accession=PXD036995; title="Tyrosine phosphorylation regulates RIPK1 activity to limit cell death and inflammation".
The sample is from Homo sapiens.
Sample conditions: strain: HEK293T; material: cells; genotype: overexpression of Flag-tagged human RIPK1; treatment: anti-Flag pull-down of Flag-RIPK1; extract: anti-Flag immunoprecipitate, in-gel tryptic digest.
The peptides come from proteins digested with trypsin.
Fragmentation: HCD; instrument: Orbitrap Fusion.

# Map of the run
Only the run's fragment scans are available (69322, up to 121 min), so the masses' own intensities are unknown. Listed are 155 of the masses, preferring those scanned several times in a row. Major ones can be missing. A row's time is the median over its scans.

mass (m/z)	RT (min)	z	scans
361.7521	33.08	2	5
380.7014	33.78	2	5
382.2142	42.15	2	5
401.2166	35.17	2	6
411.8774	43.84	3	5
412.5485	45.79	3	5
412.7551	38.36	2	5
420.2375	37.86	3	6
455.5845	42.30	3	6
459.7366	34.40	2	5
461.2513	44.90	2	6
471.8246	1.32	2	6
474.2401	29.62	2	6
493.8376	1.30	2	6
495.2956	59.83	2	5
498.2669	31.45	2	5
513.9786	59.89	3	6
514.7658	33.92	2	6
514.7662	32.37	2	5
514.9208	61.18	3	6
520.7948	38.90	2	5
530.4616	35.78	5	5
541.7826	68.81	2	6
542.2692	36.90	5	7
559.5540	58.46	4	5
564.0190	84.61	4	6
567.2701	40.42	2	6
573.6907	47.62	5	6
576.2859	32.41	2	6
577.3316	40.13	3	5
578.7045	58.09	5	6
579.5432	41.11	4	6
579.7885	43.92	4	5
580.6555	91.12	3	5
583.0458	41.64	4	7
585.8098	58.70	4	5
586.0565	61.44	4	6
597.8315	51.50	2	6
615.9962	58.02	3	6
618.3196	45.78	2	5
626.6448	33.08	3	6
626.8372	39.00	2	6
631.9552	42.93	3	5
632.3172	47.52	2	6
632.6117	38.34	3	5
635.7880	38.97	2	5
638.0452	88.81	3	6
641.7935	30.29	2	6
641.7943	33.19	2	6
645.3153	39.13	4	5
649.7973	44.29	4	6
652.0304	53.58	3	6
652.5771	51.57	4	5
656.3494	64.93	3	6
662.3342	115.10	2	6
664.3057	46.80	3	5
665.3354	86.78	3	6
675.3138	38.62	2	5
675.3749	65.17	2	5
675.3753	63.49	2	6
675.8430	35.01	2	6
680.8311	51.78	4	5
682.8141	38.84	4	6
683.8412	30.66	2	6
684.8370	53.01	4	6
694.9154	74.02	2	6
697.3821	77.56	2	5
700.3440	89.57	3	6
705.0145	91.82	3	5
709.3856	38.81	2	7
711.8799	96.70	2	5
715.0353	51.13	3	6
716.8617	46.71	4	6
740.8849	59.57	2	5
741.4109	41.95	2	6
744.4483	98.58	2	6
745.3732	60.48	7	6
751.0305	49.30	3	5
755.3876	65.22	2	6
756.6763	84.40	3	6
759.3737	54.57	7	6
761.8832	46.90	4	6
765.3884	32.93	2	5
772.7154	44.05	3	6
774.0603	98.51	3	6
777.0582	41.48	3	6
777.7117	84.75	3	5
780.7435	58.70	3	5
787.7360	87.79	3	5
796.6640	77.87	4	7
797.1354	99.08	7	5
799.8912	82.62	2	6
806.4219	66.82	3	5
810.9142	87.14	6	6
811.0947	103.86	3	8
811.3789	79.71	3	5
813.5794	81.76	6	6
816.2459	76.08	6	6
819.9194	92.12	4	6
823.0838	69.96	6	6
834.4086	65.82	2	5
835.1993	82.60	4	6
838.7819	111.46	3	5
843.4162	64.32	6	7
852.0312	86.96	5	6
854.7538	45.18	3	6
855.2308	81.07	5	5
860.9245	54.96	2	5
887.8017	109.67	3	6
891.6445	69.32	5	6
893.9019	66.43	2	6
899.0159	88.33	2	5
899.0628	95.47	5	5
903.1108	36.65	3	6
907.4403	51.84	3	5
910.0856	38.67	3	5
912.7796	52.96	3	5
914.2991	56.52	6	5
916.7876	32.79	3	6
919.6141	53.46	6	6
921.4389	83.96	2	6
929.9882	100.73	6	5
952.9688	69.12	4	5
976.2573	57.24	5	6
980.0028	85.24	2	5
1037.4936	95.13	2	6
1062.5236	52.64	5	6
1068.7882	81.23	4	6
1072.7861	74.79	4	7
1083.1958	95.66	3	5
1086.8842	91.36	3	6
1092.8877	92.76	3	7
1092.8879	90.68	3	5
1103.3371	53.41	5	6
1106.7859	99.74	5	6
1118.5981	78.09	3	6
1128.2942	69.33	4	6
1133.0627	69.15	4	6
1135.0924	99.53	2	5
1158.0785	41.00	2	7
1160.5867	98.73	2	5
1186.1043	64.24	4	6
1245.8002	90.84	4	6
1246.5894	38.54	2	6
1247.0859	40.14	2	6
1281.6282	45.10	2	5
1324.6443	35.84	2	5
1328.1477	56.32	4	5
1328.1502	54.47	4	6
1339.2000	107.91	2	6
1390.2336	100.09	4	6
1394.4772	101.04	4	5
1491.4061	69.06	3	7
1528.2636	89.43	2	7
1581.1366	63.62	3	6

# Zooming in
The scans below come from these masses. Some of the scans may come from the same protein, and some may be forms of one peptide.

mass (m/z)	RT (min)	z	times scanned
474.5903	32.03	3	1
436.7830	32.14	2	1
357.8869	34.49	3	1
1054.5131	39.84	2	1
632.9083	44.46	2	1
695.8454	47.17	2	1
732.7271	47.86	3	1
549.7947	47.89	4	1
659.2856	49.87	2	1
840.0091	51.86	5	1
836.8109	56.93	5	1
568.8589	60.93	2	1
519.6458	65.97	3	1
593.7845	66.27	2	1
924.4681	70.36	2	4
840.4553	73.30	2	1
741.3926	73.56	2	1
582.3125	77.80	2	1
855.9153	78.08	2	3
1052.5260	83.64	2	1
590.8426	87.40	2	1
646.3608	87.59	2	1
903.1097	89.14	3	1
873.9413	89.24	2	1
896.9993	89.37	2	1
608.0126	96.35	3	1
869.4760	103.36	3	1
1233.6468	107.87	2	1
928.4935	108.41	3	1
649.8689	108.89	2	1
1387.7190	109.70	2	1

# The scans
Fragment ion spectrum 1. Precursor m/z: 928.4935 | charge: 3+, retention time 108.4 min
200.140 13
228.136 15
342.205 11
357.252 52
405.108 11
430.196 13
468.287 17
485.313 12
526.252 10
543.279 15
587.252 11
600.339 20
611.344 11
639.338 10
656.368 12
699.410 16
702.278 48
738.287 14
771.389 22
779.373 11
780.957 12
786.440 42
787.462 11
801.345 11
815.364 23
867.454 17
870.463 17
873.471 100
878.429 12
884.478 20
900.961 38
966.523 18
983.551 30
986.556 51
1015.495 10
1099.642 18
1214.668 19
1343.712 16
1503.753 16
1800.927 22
Fragment annotation: [(200.140, "a2"), (228.136, "b2"), (342.205, "DLI internal"), (357.252, "y3"), (405.108, "C(+57.02)ED internal"), (430.196, "b4"), (468.287, "y4-NH3"), (485.313, "y4"), (526.252, "b5-NH3"), (543.279, "b5"), (587.252, "PSLC(+57.02)E internal"), (600.339, "y5"), (639.338, "b6-NH3"), (656.368, "b6"), (699.410, "y6"), (702.278, "PSLC(+57.02)ED internal"), (771.389, "b7"), (786.440, "y7"), (867.454, "b8-NH3"), (873.471, "y8"), (884.478, "b8"), (900.961, "y16++"), (966.523, "b9-NH3"), (983.551, "b9"), (986.556, "y9"), (1099.642, "y10"), (1214.668, "y11"), (1343.712, "y12"), (1503.753, "y13"), (1800.927, "y16")]
Top candidate: NLSDLIDLVPSLC(+57.02)EDLLSSVDQPLK
Est. probability: 99%
Protein: F-actin-capping protein subunit beta (CAPZB, P47756)

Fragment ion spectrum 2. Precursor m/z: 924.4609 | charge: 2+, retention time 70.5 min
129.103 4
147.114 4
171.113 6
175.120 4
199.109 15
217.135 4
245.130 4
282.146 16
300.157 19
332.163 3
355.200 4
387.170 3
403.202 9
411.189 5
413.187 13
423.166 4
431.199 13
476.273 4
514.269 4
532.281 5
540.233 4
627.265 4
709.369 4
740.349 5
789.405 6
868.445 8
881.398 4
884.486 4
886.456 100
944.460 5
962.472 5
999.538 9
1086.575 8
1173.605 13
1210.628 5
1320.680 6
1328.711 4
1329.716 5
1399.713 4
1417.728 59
Fragment annotation: nothing assigned
Top candidate: unknown

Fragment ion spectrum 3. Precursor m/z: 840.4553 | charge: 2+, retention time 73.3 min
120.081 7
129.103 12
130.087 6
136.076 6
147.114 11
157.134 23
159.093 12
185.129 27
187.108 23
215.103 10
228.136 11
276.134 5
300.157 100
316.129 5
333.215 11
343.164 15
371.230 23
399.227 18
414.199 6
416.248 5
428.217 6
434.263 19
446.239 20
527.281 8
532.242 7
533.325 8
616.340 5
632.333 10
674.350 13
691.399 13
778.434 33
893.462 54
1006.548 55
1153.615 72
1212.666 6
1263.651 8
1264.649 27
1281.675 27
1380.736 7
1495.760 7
Fragment annotation: [(120.081, "immonium F"), (129.103, "y1-H2O"), (130.087, "y1-NH3"), (147.114, "y1"), (157.134, "a2"), (185.129, "b2"), (187.108, "SV internal"), (215.103, "DV internal"), (228.136, "VQ internal"), (276.134, "QF internal"), (300.157, "b3"), (333.215, "y3"), (343.164, "DVQ internal"), (371.230, "a4"), (399.227, "b4"), (416.248, "y4-H2O"), (434.263, "y4"), (527.281, "b5"), (632.333, "y12-H2O++"), (674.350, "b6"), (691.399, "y7"), (778.434, "y8"), (893.462, "y9"), (1006.548, "y10"), (1153.615, "y11"), (1264.649, "y12-NH3"), (1281.675, "y12"), (1380.736, "y13"), (1495.760, "y14")]
Top candidate: ALDVQFLDSGTVTSVK
Est. probability: 99%
Protein: Tudor domain-containing protein 7 (TDRD7, Q8NHU6)

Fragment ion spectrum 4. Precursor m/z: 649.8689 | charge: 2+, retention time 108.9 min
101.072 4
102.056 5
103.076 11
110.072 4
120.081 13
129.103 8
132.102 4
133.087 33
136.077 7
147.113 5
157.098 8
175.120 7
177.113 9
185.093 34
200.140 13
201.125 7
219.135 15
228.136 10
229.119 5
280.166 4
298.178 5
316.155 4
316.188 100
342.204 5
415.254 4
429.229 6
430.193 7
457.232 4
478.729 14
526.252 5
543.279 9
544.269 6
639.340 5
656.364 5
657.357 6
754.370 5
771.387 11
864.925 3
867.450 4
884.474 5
Against scan 1, the neutral mass is about 1484.74 Da lighter. The peaks in common include scan 1's b2, b4, b5, b6, b7 and b8. Shifted by that mass: scan 1's y16 to 316.188 (y3 here).
Fragment annotation: [(132.102, "y1"), (157.098, "PS-CO internal"), (185.093, "PS internal"), (200.140, "a2"), (201.125, "y2-H2O"), (219.135, "y2"), (228.136, "b2"), (229.119, "DL internal"), (298.178, "y3-H2O"), (316.188, "y3"), (342.204, "DLI internal"), (415.254, "y4"), (430.193, "b4"), (457.232, "DLID internal"), (526.252, "b5-NH3"), (543.279, "b5"), (639.340, "b6-NH3"), (656.364, "b6"), (754.370, "b7-NH3"), (771.387, "b7"), (867.450, "b8-NH3"), (884.474, "b8")]
Top candidate: NLSDLIDLVPSL
Est. probability: 99%
Protein: F-actin-capping protein subunit beta (CAPZB, P47756)

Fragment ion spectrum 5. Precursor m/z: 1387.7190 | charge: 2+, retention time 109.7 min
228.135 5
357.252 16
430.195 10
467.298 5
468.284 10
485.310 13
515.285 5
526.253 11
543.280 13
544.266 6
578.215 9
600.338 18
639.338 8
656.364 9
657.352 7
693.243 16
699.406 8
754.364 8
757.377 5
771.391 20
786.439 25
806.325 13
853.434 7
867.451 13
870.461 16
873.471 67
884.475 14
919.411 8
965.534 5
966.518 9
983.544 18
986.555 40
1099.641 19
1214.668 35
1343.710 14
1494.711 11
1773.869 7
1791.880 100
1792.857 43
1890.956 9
Relative to scan 1, this peptide measures about 9.04 Da lighter. Shared peaks include that scan's y5, y6, y7, y8, y9, y10, y11 and y12. Moved by the same mass: that scan's y13 to 1494.711, y16 to 1791.880.
Fragment annotation: [(228.135, "b2"), (357.252, "y3"), (430.195, "b4"), (467.298, "y4-H2O"), (468.284, "y4-NH3"), (485.310, "y4"), (515.285, "a5"), (526.253, "b5-NH3"), (543.280, "b5"), (578.215, "PSLC(+47.98)E internal"), (600.338, "y5"), (639.338, "b6-NH3"), (656.364, "b6"), (693.243, "PSLC(+47.98)ED internal"), (699.406, "y6"), (754.364, "b7-NH3"), (771.391, "b7"), (786.439, "y7"), (867.451, "b8-NH3"), (873.471, "y8"), (884.475, "b8"), (965.534, "b9-H2O"), (966.518, "b9-NH3"), (983.544, "b9"), (986.555, "y9"), (1099.641, "y10"), (1214.668, "y11"), (1343.710, "y12"), (1494.711, "y13"), (1773.869, "y16-H2O"), (1791.880, "y16"), (1890.956, "y17")]
Top candidate: NLSDLIDLVPSLC(+47.98)EDLLSSVDQPLK
Est. probability: 90%
Protein: F-actin-capping protein subunit beta (CAPZB, P47756)

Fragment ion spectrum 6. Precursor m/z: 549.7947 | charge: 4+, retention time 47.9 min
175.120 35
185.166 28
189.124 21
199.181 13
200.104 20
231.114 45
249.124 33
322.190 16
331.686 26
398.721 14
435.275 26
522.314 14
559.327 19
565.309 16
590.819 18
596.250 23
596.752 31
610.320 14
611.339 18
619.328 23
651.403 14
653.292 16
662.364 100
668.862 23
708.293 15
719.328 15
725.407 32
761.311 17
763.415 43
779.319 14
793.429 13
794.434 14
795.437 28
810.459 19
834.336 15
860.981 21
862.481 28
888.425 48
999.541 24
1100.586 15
Fragment annotation: [(175.120, "y1"), (200.104, "AQ internal"), (249.124, "a2"), (331.686, "y5++"), (565.309, "y4"), (610.320, "y10-H2O++"), (619.328, "y10++"), (662.364, "y5"), (668.862, "y11++"), (725.407, "y12++"), (763.415, "y6"), (810.459, "y14++"), (860.981, "y15++"), (862.481, "y7"), (999.541, "y8"), (1100.586, "y9")]
Top candidate: EFAQTGIIVHTHVTPYQVR
Est. probability: 99%
Protein: Mitochondrial protein C2orf69 (C2orf69, Q8N8R5)

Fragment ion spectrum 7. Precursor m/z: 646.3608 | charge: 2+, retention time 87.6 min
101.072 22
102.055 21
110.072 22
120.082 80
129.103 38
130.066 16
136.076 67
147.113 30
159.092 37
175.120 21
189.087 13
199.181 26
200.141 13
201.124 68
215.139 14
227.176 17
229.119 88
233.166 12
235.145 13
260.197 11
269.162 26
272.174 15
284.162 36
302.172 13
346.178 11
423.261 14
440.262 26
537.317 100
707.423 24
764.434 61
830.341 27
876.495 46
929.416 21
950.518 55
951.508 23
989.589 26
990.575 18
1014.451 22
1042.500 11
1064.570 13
Fragment annotation: [(129.103, "y1-H2O"), (136.076, "immonium Y"), (147.113, "y1"), (159.092, "immonium W"), (201.124, "a2"), (229.119, "b2"), (260.197, "y2"), (423.261, "y3"), (764.434, "y7"), (950.518, "y8")]
Top candidate: DLLWGNAVYLK
Est. probability: 99%
Protein: Kinesin-like protein KIF1B (KIF1B, O60333)

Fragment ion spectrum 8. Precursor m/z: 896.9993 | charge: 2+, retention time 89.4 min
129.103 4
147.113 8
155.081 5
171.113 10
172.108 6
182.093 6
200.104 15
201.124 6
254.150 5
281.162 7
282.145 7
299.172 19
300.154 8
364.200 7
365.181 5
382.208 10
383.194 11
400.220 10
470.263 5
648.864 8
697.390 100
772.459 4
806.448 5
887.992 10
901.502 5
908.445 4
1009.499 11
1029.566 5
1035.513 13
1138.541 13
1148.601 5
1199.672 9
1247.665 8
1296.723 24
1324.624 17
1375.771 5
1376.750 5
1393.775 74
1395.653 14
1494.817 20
Fragment annotation: [(129.103, "y1-H2O"), (147.113, "y1"), (155.081, "PG internal"), (172.108, "a2"), (182.093, "b2-H2O"), (200.104, "b2"), (201.124, "VT internal"), (281.162, "b3-H2O"), (282.145, "b3-NH3"), (299.172, "b3"), (382.208, "b4-H2O"), (383.194, "b4-NH3"), (400.220, "b4"), (648.864, "y12++"), (697.390, "y13++"), (772.459, "y7"), (887.992, "parent-H2O++"), (901.502, "y8"), (1029.566, "y9"), (1199.672, "y11"), (1296.723, "y12"), (1375.771, "y13-H2O"), (1376.750, "y13-NH3"), (1393.775, "y13"), (1494.817, "y14")]
Top candidate: QAVTPPGLQEAINDLVK
Est. probability: 99%
Protein: Phosphoacetylglucosamine mutase (PGM3, O95394)
Looks chimeric with: AVEVAWETLQEEFSR, charge 2, m/z 897.44; its peaks: b2 171.113, b3 300.154, b5 470.263, y7 908.445, y8 1009.499, y9 1138.541, y10 1324.624, y11 1395.653

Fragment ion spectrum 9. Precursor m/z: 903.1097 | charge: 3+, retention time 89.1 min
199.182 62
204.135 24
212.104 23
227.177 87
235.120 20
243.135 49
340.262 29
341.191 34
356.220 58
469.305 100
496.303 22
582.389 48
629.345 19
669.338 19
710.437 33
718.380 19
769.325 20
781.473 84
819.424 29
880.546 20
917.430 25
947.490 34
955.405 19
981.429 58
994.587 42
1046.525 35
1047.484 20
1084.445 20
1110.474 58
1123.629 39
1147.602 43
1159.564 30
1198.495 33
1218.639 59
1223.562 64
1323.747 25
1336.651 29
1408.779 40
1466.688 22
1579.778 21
Fragment annotation: [(235.120, "b2"), (496.303, "y4"), (710.437, "y6"), (769.325, "b6"), (781.473, "y7"), (880.546, "y8"), (955.405, "b7"), (994.587, "y9"), (1084.445, "b8"), (1123.629, "y10"), (1198.495, "b9"), (1323.747, "y12")]
Top candidate: HPENYQWENWSLENVATILAHR
Est. probability: 99%
Protein: Mitochondrial protein C2orf69 (C2orf69, Q8N8R5)
Looks chimeric with: IILEIIEGM(+15.99)C(+57.02)YLHGK, charge 2, m/z 902.98; its peaks: y2 204.135, b2 227.177, b3 340.262, b4 469.305, b5 582.389, y8 981.429, y9 1110.474, y10 1223.562, y11 1336.651

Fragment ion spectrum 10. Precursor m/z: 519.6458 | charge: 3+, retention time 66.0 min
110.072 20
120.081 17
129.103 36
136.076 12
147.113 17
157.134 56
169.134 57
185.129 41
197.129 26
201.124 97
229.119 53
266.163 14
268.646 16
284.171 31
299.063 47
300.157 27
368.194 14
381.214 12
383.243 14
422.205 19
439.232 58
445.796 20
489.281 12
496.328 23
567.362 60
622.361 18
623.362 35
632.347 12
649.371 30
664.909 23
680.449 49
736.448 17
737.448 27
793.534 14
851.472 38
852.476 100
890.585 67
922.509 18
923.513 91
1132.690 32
Fragment annotation: [(110.072, "immonium H"), (129.103, "y1-H2O"), (147.113, "y1"), (201.124, "a2"), (229.119, "b2"), (266.163, "y2-H2O"), (284.171, "y2"), (368.194, "PVGN internal"), (383.243, "y3"), (439.232, "PVGNA internal"), (445.796, "y8++"), (496.328, "y4"), (567.362, "y5"), (664.909, "y13++"), (680.449, "y6"), (793.534, "y7"), (890.585, "y8"), (1132.690, "y11")]
Top candidate: VEPVGNAPLLALVHK
Est. probability: 99%
Protein: E3 ubiquitin-protein ligase TRIP12 (TRIP12, Q14669)

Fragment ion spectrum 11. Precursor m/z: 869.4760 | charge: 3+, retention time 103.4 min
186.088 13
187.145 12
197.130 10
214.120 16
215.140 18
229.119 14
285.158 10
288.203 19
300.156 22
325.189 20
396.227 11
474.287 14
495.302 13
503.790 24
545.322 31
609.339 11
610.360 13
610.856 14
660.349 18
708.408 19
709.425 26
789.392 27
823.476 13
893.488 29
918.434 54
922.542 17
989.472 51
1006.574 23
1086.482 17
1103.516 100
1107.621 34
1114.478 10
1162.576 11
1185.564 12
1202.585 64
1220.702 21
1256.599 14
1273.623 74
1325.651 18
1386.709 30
Fragment annotation: [(186.088, "GQ internal"), (187.145, "a2"), (197.130, "b2-H2O"), (214.120, "VN internal"), (215.140, "b2"), (285.158, "AVN internal"), (288.203, "y2"), (325.189, "PVQ internal"), (396.227, "PVQA internal"), (474.287, "y3"), (545.322, "y4"), (609.339, "PVQAVN internal"), (610.360, "b6"), (660.349, "y5"), (709.425, "b7"), (789.392, "y6"), (823.476, "b8"), (918.434, "y7"), (922.542, "b9"), (989.472, "y8"), (1086.482, "y9-NH3"), (1103.516, "y9"), (1107.621, "b11"), (1185.564, "y10-NH3"), (1202.585, "y10"), (1220.702, "b12"), (1256.599, "y11-NH3"), (1273.623, "y11"), (1386.709, "y12")]
Top candidate: ITPVQAVNVGQLLAVNAEEDAWLR
Est. probability: 99%
Protein: Tudor domain-containing protein 7 (TDRD7, Q8NHU6)

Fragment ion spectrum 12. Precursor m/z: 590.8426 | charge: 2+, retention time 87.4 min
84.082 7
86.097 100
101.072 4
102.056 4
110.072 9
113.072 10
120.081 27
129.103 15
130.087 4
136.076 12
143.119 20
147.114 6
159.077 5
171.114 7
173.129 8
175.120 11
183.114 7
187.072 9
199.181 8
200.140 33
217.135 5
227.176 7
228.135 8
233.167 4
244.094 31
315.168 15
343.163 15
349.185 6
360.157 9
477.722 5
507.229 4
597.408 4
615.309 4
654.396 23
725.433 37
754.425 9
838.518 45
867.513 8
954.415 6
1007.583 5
Fragment annotation: [(84.082, "immonium K-NH3"), (86.097, "immonium L/I"), (101.072, "a1"), (110.072, "immonium H"), (129.103, "y1-H2O"), (130.087, "y1-NH3"), (147.114, "y1"), (244.094, "b2"), (725.433, "y7")]
Top candidate: QDIVLSGAHIK
Est. probability: 75%
Could also be: QDVILSGAHIK (15%)
The peaks leave doubt about the order of one residue pair.
Protein: Kinesin-like protein KIF1B (KIF1B, O60333), if the peptide is right

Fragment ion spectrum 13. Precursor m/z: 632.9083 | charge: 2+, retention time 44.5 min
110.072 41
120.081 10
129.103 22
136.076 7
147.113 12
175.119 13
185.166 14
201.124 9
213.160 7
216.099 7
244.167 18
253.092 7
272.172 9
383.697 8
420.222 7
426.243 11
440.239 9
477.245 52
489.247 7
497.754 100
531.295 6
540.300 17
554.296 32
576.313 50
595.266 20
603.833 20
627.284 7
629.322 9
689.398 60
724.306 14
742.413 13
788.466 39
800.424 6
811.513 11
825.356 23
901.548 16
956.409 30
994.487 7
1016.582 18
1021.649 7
Fragment annotation: [(129.103, "y1-H2O"), (147.113, "y1"), (244.167, "y2"), (811.513, "b8"), (1021.649, "b10")]
Top candidate: KSGVVLLNPIPK
Est. probability: 90%
Protein: Tyrosine-protein kinase Fer (FER, P16591)
Looks chimeric with: SGNRPDVDDITEYC(+57.02)PR, charge 3, m/z 631.96; its peaks: y1 175.119, y2 272.172, y4 595.266, b6 627.284, y5 724.306, y6 825.356, b9 956.409

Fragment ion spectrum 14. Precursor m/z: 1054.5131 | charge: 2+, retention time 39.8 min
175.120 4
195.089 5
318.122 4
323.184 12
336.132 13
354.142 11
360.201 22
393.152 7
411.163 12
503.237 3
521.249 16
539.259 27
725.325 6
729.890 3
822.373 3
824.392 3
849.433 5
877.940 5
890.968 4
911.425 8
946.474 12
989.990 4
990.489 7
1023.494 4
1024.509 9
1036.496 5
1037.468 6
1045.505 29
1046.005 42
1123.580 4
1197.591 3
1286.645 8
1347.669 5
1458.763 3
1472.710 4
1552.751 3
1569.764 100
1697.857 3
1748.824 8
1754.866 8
Fragment annotation: [(175.120, "y1"), (195.089, "HG internal"), (323.184, "HGK internal"), (336.132, "b3-H2O"), (354.142, "b3"), (360.201, "y3"), (393.152, "b4-H2O"), (411.163, "b4"), (521.249, "b5-H2O"), (539.259, "b5"), (725.325, "y6"), (822.373, "b8"), (824.392, "y7"), (849.433, "y15++"), (877.940, "y16++"), (911.425, "y8"), (946.474, "y17++"), (989.990, "y18++"), (990.489, "y18++ 13C"), (1024.509, "y9"), (1045.505, "parent-H2O++"), (1046.005, "parent-NH3++"), (1123.580, "y10"), (1197.591, "b11"), (1286.645, "y11"), (1472.710, "y13"), (1569.764, "y14"), (1697.857, "y15"), (1748.824, "b16"), (1754.866, "y16")]
Top candidate: ESHGKPGEYVLSVYSDGQR
Est. probability: 99%
Protein: Tyrosine-protein kinase Fer (FER, P16591)

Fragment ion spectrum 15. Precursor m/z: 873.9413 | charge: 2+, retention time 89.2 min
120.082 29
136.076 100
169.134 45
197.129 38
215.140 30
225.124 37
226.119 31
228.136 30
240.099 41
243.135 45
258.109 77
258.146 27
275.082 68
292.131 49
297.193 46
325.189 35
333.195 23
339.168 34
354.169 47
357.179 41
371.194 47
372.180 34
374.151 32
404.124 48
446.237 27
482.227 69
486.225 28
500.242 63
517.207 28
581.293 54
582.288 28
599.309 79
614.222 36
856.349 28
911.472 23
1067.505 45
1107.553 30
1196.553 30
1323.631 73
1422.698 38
Fragment annotation: [(120.082, "immonium F"), (226.119, "b3"), (297.193, "a4"), (325.189, "b4"), (333.195, "y2"), (1107.553, "y9"), (1323.631, "y11"), (1422.698, "y12")]
Top candidate: AGPVVTDN(+0.98)GNFILDWK
Est. probability: 55%
Could also be: AGPVVTDNGN(+0.98)FILDWK (15%)
Localization is not certain.
Protein: Ribose-5-phosphate isomerase (RPIA, P49247), if the peptide is right

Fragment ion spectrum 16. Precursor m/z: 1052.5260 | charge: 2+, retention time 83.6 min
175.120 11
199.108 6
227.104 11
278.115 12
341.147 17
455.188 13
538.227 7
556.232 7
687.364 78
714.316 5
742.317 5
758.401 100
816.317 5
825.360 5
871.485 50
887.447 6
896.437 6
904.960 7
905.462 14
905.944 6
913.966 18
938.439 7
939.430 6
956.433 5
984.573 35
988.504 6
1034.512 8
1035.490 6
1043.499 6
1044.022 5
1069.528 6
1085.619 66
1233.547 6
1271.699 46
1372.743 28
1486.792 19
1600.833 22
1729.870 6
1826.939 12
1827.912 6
Fragment annotation: [(175.120, "y1"), (199.108, "PE-CO internal"), (227.104, "PE internal"), (278.115, "b2"), (341.147, "NPE internal"), (455.188, "NPEN internal"), (687.364, "y6"), (742.317, "PENNTW internal"), (758.401, "y7"), (816.317, "b7-NH3"), (871.485, "y8"), (904.960, "y16-H2O++"), (905.462, "y16-NH3++"), (913.966, "y16++"), (984.573, "y9"), (1085.619, "y10"), (1271.699, "y11"), (1372.743, "y12"), (1486.792, "y13"), (1600.833, "y14"), (1729.870, "y15"), (1826.939, "y16")]
Top candidate: YNPENNTWTLIAPMNVAR
Est. probability: 99%
Protein: Influenza virus NS1A-binding protein (IVNS1ABP, Q9Y6Y0)

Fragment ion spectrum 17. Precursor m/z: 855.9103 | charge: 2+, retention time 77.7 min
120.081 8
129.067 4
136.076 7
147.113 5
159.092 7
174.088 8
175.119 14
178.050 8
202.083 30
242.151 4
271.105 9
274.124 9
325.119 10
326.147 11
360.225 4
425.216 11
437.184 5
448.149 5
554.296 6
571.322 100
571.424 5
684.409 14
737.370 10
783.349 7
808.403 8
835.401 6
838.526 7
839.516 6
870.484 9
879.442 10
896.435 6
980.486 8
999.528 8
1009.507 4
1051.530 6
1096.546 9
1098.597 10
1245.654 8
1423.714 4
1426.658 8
Fragment annotation: nothing assigned
Top candidate: unassigned

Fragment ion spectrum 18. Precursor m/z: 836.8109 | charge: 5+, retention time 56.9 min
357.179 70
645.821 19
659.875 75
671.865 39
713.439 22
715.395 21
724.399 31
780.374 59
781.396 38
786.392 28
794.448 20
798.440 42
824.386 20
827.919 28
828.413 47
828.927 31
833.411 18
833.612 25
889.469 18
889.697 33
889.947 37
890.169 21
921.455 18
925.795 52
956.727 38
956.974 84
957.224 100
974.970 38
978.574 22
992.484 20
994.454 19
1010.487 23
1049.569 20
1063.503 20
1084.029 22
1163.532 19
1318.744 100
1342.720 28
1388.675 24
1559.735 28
Fragment annotation: [(357.179, "b3"), (645.821, "y10++"), (780.374, "y13++"), (786.392, "y6"), (833.411, "parent-NH3^5"), (833.612, "parent-NH3^5 13C"), (925.795, "b25+++"), (1063.503, "y8"), (1163.532, "b11-NH3"), (1559.735, "y13")]
Top candidate: QDLPGDPAKEEPQPPPQHHVLYFPGDVQNYHEIMTR
Est. probability: 60%
Protein: Mitochondrial protein C2orf69 (C2orf69, Q8N8R5), if the peptide is right

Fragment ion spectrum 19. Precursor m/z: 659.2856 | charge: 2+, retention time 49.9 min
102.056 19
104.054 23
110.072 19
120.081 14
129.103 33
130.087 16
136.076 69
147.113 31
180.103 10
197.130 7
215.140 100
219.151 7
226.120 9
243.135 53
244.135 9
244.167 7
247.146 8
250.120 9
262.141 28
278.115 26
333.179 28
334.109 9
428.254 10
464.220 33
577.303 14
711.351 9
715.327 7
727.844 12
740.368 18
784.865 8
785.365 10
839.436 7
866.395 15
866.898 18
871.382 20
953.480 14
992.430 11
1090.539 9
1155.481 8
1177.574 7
Fragment annotation: [(104.054, "immonium M"), (129.103, "y1-H2O"), (130.087, "y1-NH3"), (136.076, "immonium Y"), (147.113, "y1"), (334.109, "b3"), (711.351, "y6"), (871.382, "y7")]
Top candidate: SDMIC(+57.02)GYAC(+57.02)LK
Est. probability: 90%
Protein: Caspase-2 (CASP2, P42575)
Looks chimeric with: LEYNYNSHNVYIMADK, charge 3, m/z 658.64; its peaks: b2 243.135, y2 262.141, y3 333.179, y4 464.220, y5 577.303, y6 740.368, y7 839.436, y8 953.480, y9 1090.539, y10 1177.574

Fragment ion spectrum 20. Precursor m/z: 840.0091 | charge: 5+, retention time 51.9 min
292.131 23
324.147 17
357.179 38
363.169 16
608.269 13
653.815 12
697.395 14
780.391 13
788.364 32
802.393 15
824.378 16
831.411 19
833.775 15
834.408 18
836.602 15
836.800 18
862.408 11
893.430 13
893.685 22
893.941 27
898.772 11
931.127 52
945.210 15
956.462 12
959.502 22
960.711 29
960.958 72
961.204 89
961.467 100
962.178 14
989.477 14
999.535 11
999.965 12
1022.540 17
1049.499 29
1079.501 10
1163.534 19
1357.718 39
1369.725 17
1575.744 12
Fragment annotation: [(357.179, "b3"), (608.269, "b6-H2O"), (653.815, "y10++"), (788.364, "y13++"), (802.393, "y6"), (836.602, "parent-NH3^5"), (836.800, "parent-NH3^5 13C"), (898.772, "y22+++"), (931.127, "y23+++"), (999.965, "y16++"), (1049.499, "y17++"), (1079.501, "y8"), (1163.534, "b11-NH3"), (1575.744, "y13")]
Top candidate: QDLPGDPAKEEPQPPPQHHVLYFPGDVQNYHEIM(+15.99)TR
Est. probability: 90%
Protein: Mitochondrial protein C2orf69 (C2orf69, Q8N8R5)

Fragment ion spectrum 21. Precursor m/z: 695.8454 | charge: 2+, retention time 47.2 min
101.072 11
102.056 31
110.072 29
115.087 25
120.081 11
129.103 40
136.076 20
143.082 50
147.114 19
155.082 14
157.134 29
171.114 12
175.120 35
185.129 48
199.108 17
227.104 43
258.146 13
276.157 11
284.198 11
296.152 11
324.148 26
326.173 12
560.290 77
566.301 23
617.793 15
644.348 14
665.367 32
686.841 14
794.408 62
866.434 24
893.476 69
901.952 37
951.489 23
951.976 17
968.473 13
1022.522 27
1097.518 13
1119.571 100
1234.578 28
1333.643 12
Fragment annotation: [(102.056, "immonium E"), (115.087, "a2"), (136.076, "immonium Y"), (143.082, "b2"), (175.120, "y1"), (199.108, "EP-CO internal"), (227.104, "EP internal"), (326.173, "PEV internal"), (560.290, "y9++"), (566.301, "y4"), (665.367, "y5"), (686.841, "parent-H2O++"), (794.408, "y6"), (893.476, "y7"), (1022.522, "y8"), (1119.571, "y9")]
Top candidate: AAEPEVEVEVYR
Est. probability: 90%
Protein: Uncharacterized protein KIAA0930 (KIAA0930, Q6ICG6)

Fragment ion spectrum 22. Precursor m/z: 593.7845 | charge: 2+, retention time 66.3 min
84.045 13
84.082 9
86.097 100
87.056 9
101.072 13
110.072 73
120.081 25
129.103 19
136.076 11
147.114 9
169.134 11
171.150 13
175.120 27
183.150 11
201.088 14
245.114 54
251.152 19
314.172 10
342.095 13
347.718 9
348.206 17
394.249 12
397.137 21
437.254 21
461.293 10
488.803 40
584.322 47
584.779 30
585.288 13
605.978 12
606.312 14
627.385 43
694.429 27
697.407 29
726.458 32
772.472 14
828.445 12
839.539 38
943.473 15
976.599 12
Fragment annotation: [(84.045, "immonium Q-NH3"), (86.097, "immonium L/I"), (101.072, "a1"), (120.081, "immonium F"), (136.076, "immonium Y"), (175.120, "y1"), (342.095, "b3-NH3"), (437.254, "y3"), (584.322, "y4"), (584.779, "parent-H2O++"), (697.407, "y5"), (828.445, "y6"), (943.473, "y7")]
Top candidate: QDDMLFYVR
Est. probability: 99%
Protein: Uncharacterized protein KIAA0930 (KIAA0930, Q6ICG6)

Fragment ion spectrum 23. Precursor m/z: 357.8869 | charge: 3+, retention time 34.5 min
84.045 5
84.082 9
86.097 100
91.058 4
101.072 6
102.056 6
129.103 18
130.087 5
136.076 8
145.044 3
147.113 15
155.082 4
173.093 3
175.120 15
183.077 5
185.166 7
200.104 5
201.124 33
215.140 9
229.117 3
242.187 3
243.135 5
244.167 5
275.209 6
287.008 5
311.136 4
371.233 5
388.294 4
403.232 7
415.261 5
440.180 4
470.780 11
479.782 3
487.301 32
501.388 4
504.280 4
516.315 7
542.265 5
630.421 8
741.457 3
Fragment annotation: [(84.045, "immonium E-H2O"), (84.082, "immonium K-NH3"), (86.097, "immonium L/I"), (101.072, "immonium Q"), (102.056, "immonium E"), (129.103, "y1-H2O"), (130.087, "y1-NH3"), (147.113, "y1"), (200.104, "AQ internal"), (215.140, "a2"), (242.187, "LK internal"), (243.135, "b2"), (275.209, "y2"), (371.233, "y6-NH3++"), (388.294, "y3"), (415.261, "y7++"), (470.780, "y8-H2O++"), (479.782, "y8++"), (630.421, "y5"), (741.457, "y6-NH3")]
Top candidate: IEAQELLKK
Est. probability: 99%
Protein: Tyrosine-protein kinase Fer (FER, P16591)

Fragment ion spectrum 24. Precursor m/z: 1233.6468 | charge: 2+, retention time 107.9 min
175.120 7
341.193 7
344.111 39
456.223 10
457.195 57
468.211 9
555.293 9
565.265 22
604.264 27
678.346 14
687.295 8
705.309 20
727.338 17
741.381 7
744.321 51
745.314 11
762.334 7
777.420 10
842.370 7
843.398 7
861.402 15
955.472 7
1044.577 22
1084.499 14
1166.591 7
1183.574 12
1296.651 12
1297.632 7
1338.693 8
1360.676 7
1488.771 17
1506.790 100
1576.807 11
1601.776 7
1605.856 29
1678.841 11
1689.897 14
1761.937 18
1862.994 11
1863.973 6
Fragment annotation: [(468.211, "b4"), (565.265, "b5"), (678.346, "b6"), (777.420, "b7"), (1044.577, "y9"), (1576.807, "y14"), (1689.897, "y15")]
Top candidate: (-17.03)-QLQDPLVIM(+15.99)TGNIPTWLTELGK
Est. probability: 90%
Protein: E3 ubiquitin-protein ligase TRIP12 (TRIP12, Q14669)

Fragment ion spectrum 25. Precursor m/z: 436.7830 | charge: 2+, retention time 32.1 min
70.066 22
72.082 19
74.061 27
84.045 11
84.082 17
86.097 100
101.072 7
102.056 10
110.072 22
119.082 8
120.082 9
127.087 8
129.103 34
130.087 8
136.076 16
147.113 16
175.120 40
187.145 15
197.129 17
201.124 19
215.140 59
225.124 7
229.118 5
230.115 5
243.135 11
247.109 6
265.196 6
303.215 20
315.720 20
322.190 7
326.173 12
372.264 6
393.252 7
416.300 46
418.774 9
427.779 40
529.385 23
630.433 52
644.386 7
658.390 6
Fragment annotation: [(74.061, "immonium T"), (84.045, "immonium E-H2O"), (84.082, "immonium K-NH3"), (86.097, "immonium L/I"), (102.056, "a1"), (175.120, "y1"), (215.140, "a2"), (225.124, "b2-H2O"), (243.135, "b2"), (265.196, "y4++"), (303.215, "y2"), (315.720, "y5++"), (326.173, "b3-H2O"), (372.264, "y6++"), (416.300, "y3"), (427.779, "parent-H2O++"), (529.385, "y4"), (630.433, "y5")]
Top candidate: ELTIIKR
Est. probability: 99%
Protein: Tyrosine-protein kinase Fer (FER, P16591)

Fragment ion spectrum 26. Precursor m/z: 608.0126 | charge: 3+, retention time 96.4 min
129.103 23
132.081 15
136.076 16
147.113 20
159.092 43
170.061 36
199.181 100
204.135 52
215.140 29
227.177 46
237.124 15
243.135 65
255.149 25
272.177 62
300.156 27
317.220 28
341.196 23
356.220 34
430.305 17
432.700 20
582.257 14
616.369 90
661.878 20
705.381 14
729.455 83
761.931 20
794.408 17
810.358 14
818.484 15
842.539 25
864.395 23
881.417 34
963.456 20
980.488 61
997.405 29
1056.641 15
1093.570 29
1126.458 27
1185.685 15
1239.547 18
Fragment annotation: [(129.103, "y1-H2O"), (147.113, "y1"), (159.092, "immonium W"), (199.181, "IL-CO internal"), (204.135, "y2"), (215.140, "EL-CO internal"), (227.177, "IL internal"), (243.135, "EL internal"), (272.177, "a2"), (300.156, "LGE internal"), (317.220, "y3"), (356.220, "ELL internal"), (430.305, "y4"), (616.369, "y6"), (661.878, "y12++"), (705.381, "y13++"), (729.455, "y7"), (761.931, "y14++"), (842.539, "y8"), (881.417, "b7"), (980.488, "b8"), (1056.641, "y10"), (1093.570, "b9"), (1185.685, "y11")]
Top candidate: WILSHEDVILGELLGK
Est. probability: 99%
Protein: Tyrosine-protein kinase Fer (FER, P16591)

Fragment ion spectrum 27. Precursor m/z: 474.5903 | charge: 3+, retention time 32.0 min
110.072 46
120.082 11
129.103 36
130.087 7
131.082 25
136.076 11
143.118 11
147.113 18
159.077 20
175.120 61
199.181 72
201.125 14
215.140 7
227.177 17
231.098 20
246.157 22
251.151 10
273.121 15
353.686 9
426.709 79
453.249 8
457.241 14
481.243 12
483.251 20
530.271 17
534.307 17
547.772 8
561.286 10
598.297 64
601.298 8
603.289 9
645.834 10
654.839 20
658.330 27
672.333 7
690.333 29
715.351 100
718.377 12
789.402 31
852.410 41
Fragment annotation: [(110.072, "immonium H"), (175.120, "y1"), (199.181, "a2"), (215.140, "LT internal"), (227.177, "b2"), (231.098, "TE internal"), (251.151, "IH internal"), (426.709, "y10++"), (481.243, "TEIH internal"), (483.251, "y11++"), (530.271, "y6"), (547.772, "y12++"), (598.297, "y13++"), (645.834, "y14-H2O++"), (654.839, "y14++"), (658.330, "y8"), (715.351, "y9"), (852.410, "y10")]
Top candidate: LLTEIHGGAGGPSGR
Est. probability: 99%
Protein: Ubiquitin-conjugating enzyme E2 S (UBE2S, Q16763)

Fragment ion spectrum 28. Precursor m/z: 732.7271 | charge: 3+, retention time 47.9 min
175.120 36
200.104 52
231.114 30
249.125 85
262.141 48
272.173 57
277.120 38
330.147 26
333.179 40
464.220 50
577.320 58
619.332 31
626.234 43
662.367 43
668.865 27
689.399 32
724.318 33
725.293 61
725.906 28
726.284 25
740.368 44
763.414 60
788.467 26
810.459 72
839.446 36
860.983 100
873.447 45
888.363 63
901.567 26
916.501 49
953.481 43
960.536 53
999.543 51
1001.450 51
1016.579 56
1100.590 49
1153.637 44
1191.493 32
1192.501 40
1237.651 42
Same neutral mass as scan 6, at another charge and at about the same time. Recurring here: scan 6's y5, y6, y8, y9, y10++, y11++, y14++ and y15++.
Fragment annotation: [(175.120, "y1"), (200.104, "AQ internal"), (249.125, "a2"), (277.120, "b2"), (330.147, "b3-H2O"), (619.332, "y10++"), (662.367, "y5"), (668.865, "y11++"), (763.414, "y6"), (810.459, "y14++"), (860.983, "y15++"), (916.501, "y16-NH3++"), (953.481, "b17-NH3++"), (960.536, "y17++"), (999.543, "y8"), (1100.590, "y9"), (1237.651, "y10")]
Top candidate: EFAQTGIIVHTHVTPYQVR
Est. probability: 99%
Protein: Mitochondrial protein C2orf69 (C2orf69, Q8N8R5)

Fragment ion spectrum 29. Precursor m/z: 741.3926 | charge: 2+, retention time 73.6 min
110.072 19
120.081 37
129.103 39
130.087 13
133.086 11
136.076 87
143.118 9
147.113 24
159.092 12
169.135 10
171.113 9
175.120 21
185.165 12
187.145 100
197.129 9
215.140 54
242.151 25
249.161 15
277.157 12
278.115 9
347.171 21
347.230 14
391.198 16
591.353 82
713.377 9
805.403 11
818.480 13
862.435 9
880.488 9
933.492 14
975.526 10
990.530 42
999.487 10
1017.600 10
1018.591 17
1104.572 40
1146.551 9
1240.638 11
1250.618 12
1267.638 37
Fragment annotation: [(120.081, "immonium F"), (129.103, "y1-H2O"), (130.087, "y1-NH3"), (136.076, "immonium Y"), (147.113, "y1"), (187.145, "a2"), (197.129, "b2-H2O"), (215.140, "b2"), (249.161, "LY-CO internal"), (277.157, "LY internal"), (278.115, "YN internal"), (347.230, "y3"), (391.198, "LYN internal"), (591.353, "y5"), (818.480, "y7"), (990.530, "y9"), (1104.572, "y10"), (1250.618, "y11-NH3"), (1267.638, "y11")]
Top candidate: TLYNGDNLPFSLK
Est. probability: 99%
Protein: Stonin-1 (STON1, Q9Y6Q2)

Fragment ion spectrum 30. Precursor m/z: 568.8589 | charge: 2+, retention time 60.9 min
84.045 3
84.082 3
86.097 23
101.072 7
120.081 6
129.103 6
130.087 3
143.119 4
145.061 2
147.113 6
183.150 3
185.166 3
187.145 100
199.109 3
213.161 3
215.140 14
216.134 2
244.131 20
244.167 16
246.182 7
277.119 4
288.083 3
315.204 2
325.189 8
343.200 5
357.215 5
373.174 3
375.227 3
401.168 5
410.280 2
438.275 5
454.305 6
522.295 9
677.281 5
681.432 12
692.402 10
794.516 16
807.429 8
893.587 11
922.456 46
Fragment annotation: [(84.082, "immonium K-NH3"), (86.097, "immonium L/I"), (129.103, "y1-H2O"), (130.087, "y1-NH3"), (145.061, "b2"), (147.113, "y1"), (216.134, "a3"), (244.131, "b3"), (244.167, "y2"), (315.204, "a4"), (325.189, "b4-H2O"), (343.200, "b4"), (438.275, "b5-H2O"), (454.305, "y4"), (681.432, "y6"), (794.516, "y7"), (893.587, "y8")]
Top candidate: SGVVLLNPIPK
Est. probability: 99%
Protein: Tyrosine-protein kinase Fer (FER, P16591)

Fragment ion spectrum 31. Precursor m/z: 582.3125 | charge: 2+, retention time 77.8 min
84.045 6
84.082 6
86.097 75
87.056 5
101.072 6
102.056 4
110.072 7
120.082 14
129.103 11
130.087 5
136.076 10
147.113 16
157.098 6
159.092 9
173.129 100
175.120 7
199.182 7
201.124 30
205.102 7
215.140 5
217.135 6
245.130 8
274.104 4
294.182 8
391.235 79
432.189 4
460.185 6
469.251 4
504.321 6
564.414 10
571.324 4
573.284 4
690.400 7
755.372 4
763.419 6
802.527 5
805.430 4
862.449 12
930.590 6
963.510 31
Fragment annotation: [(84.082, "immonium K-NH3"), (86.097, "immonium L/I"), (120.082, "immonium F"), (129.103, "y1-H2O"), (130.087, "y1-NH3"), (147.113, "y1"), (159.092, "immonium W"), (173.129, "a2"), (201.124, "b2"), (215.140, "LT internal"), (217.135, "PF-CO internal"), (245.130, "PF internal"), (274.104, "TGD internal"), (294.182, "y2"), (391.235, "y3"), (460.185, "TGDW internal"), (504.321, "y4"), (690.400, "y5"), (755.372, "b7-H2O"), (805.430, "y6"), (862.449, "y7")]
Top candidate: SLTGDWIPFK
Est. probability: 99%
Protein: Tudor domain-containing protein 7 (TDRD7, Q8NHU6)

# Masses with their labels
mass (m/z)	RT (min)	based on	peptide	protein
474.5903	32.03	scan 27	LLTEIHGGAGGPSGR	UBE2S
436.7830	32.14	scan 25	ELTIIKR	FER
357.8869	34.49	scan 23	IEAQELLKK	FER
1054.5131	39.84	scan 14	ESHGKPGEYVLSVYSDGQR	FER
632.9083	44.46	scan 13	KSGVVLLNPIPK	FER
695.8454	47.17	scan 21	AAEPEVEVEVYR	KIAA0930
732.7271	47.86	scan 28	EFAQTGIIVHTHVTPYQVR	C2orf69
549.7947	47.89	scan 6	EFAQTGIIVHTHVTPYQVR	C2orf69
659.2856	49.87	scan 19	SDMIC(+57.02)GYAC(+57.02)LK	CASP2
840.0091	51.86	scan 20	QDLPGDPAKEEPQPPPQHHVLYFPGDVQNYHEIM(+15.99)TR	C2orf69
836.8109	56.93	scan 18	QDLPGDPAKEEPQPPPQHHVLYFPGDVQNYHEIMTR (uncertain)	C2orf69, if the peptide is right
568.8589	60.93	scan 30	SGVVLLNPIPK	FER
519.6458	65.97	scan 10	VEPVGNAPLLALVHK	TRIP12
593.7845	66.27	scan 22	QDDMLFYVR	KIAA0930
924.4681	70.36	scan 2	unknown	-
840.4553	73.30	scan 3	ALDVQFLDSGTVTSVK	TDRD7
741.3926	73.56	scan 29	TLYNGDNLPFSLK	STON1
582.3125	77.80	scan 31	SLTGDWIPFK	TDRD7
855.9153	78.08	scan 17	unknown	-
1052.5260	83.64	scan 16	YNPENNTWTLIAPMNVAR	IVNS1ABP
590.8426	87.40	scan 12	QDIVLSGAHIK (uncertain)	KIF1B, if the peptide is right
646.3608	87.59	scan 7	DLLWGNAVYLK	KIF1B
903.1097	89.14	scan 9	HPENYQWENWSLENVATILAHR	C2orf69
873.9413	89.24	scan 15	AGPVVTDN(+0.98)GNFILDWK (uncertain)	RPIA, if the peptide is right
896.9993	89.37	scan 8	QAVTPPGLQEAINDLVK	PGM3
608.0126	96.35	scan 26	WILSHEDVILGELLGK	FER
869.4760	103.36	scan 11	ITPVQAVNVGQLLAVNAEEDAWLR	TDRD7
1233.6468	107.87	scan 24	(-17.03)-QLQDPLVIM(+15.99)TGNIPTWLTELGK	TRIP12
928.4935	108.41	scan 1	NLSDLIDLVPSLC(+57.02)EDLLSSVDQPLK	CAPZB
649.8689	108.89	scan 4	NLSDLIDLVPSL	CAPZB
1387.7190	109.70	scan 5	NLSDLIDLVPSLC(+47.98)EDLLSSVDQPLK	CAPZB

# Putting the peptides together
- Scans 1, 4 and 5: 2 peptides of F-actin-capping protein subunit beta (CAPZB, P47756). These scans cover residues 24-48 of its 272 residues.
- Scans 3, 11 and 31: 3 peptides of Tudor domain-containing protein 7 (TDRD7, Q8NHU6). These scans cover residues 33-42, 508-531 and 731-746 of its 1098 residues.
- Scans 6, 9, 20 and 28: 3 peptides of Mitochondrial protein C2orf69 (C2orf69, Q8N8R5). These scans cover residues 84-141 and 319-337 of its 385 residues. Scan 18 may belong here too.
- Scans 10 and 24: 2 peptides of E3 ubiquitin-protein ligase TRIP12 (TRIP12, Q14669). These scans cover residues 1207-1221 and 1515-1536 of its 1992 residues.
- Scans 13, 14, 23, 25, 26 and 30: 6 peptides of Tyrosine-protein kinase Fer (FER, P16591). These scans cover residues 468-476, 484-502, 541-552, 556-571 and 813-819 of its 822 residues.
- Scans 21 and 22: 2 peptides of Uncharacterized protein KIAA0930 (KIAA0930, Q6ICG6). These scans cover residues 48-56 and 73-84 of its 404 residues.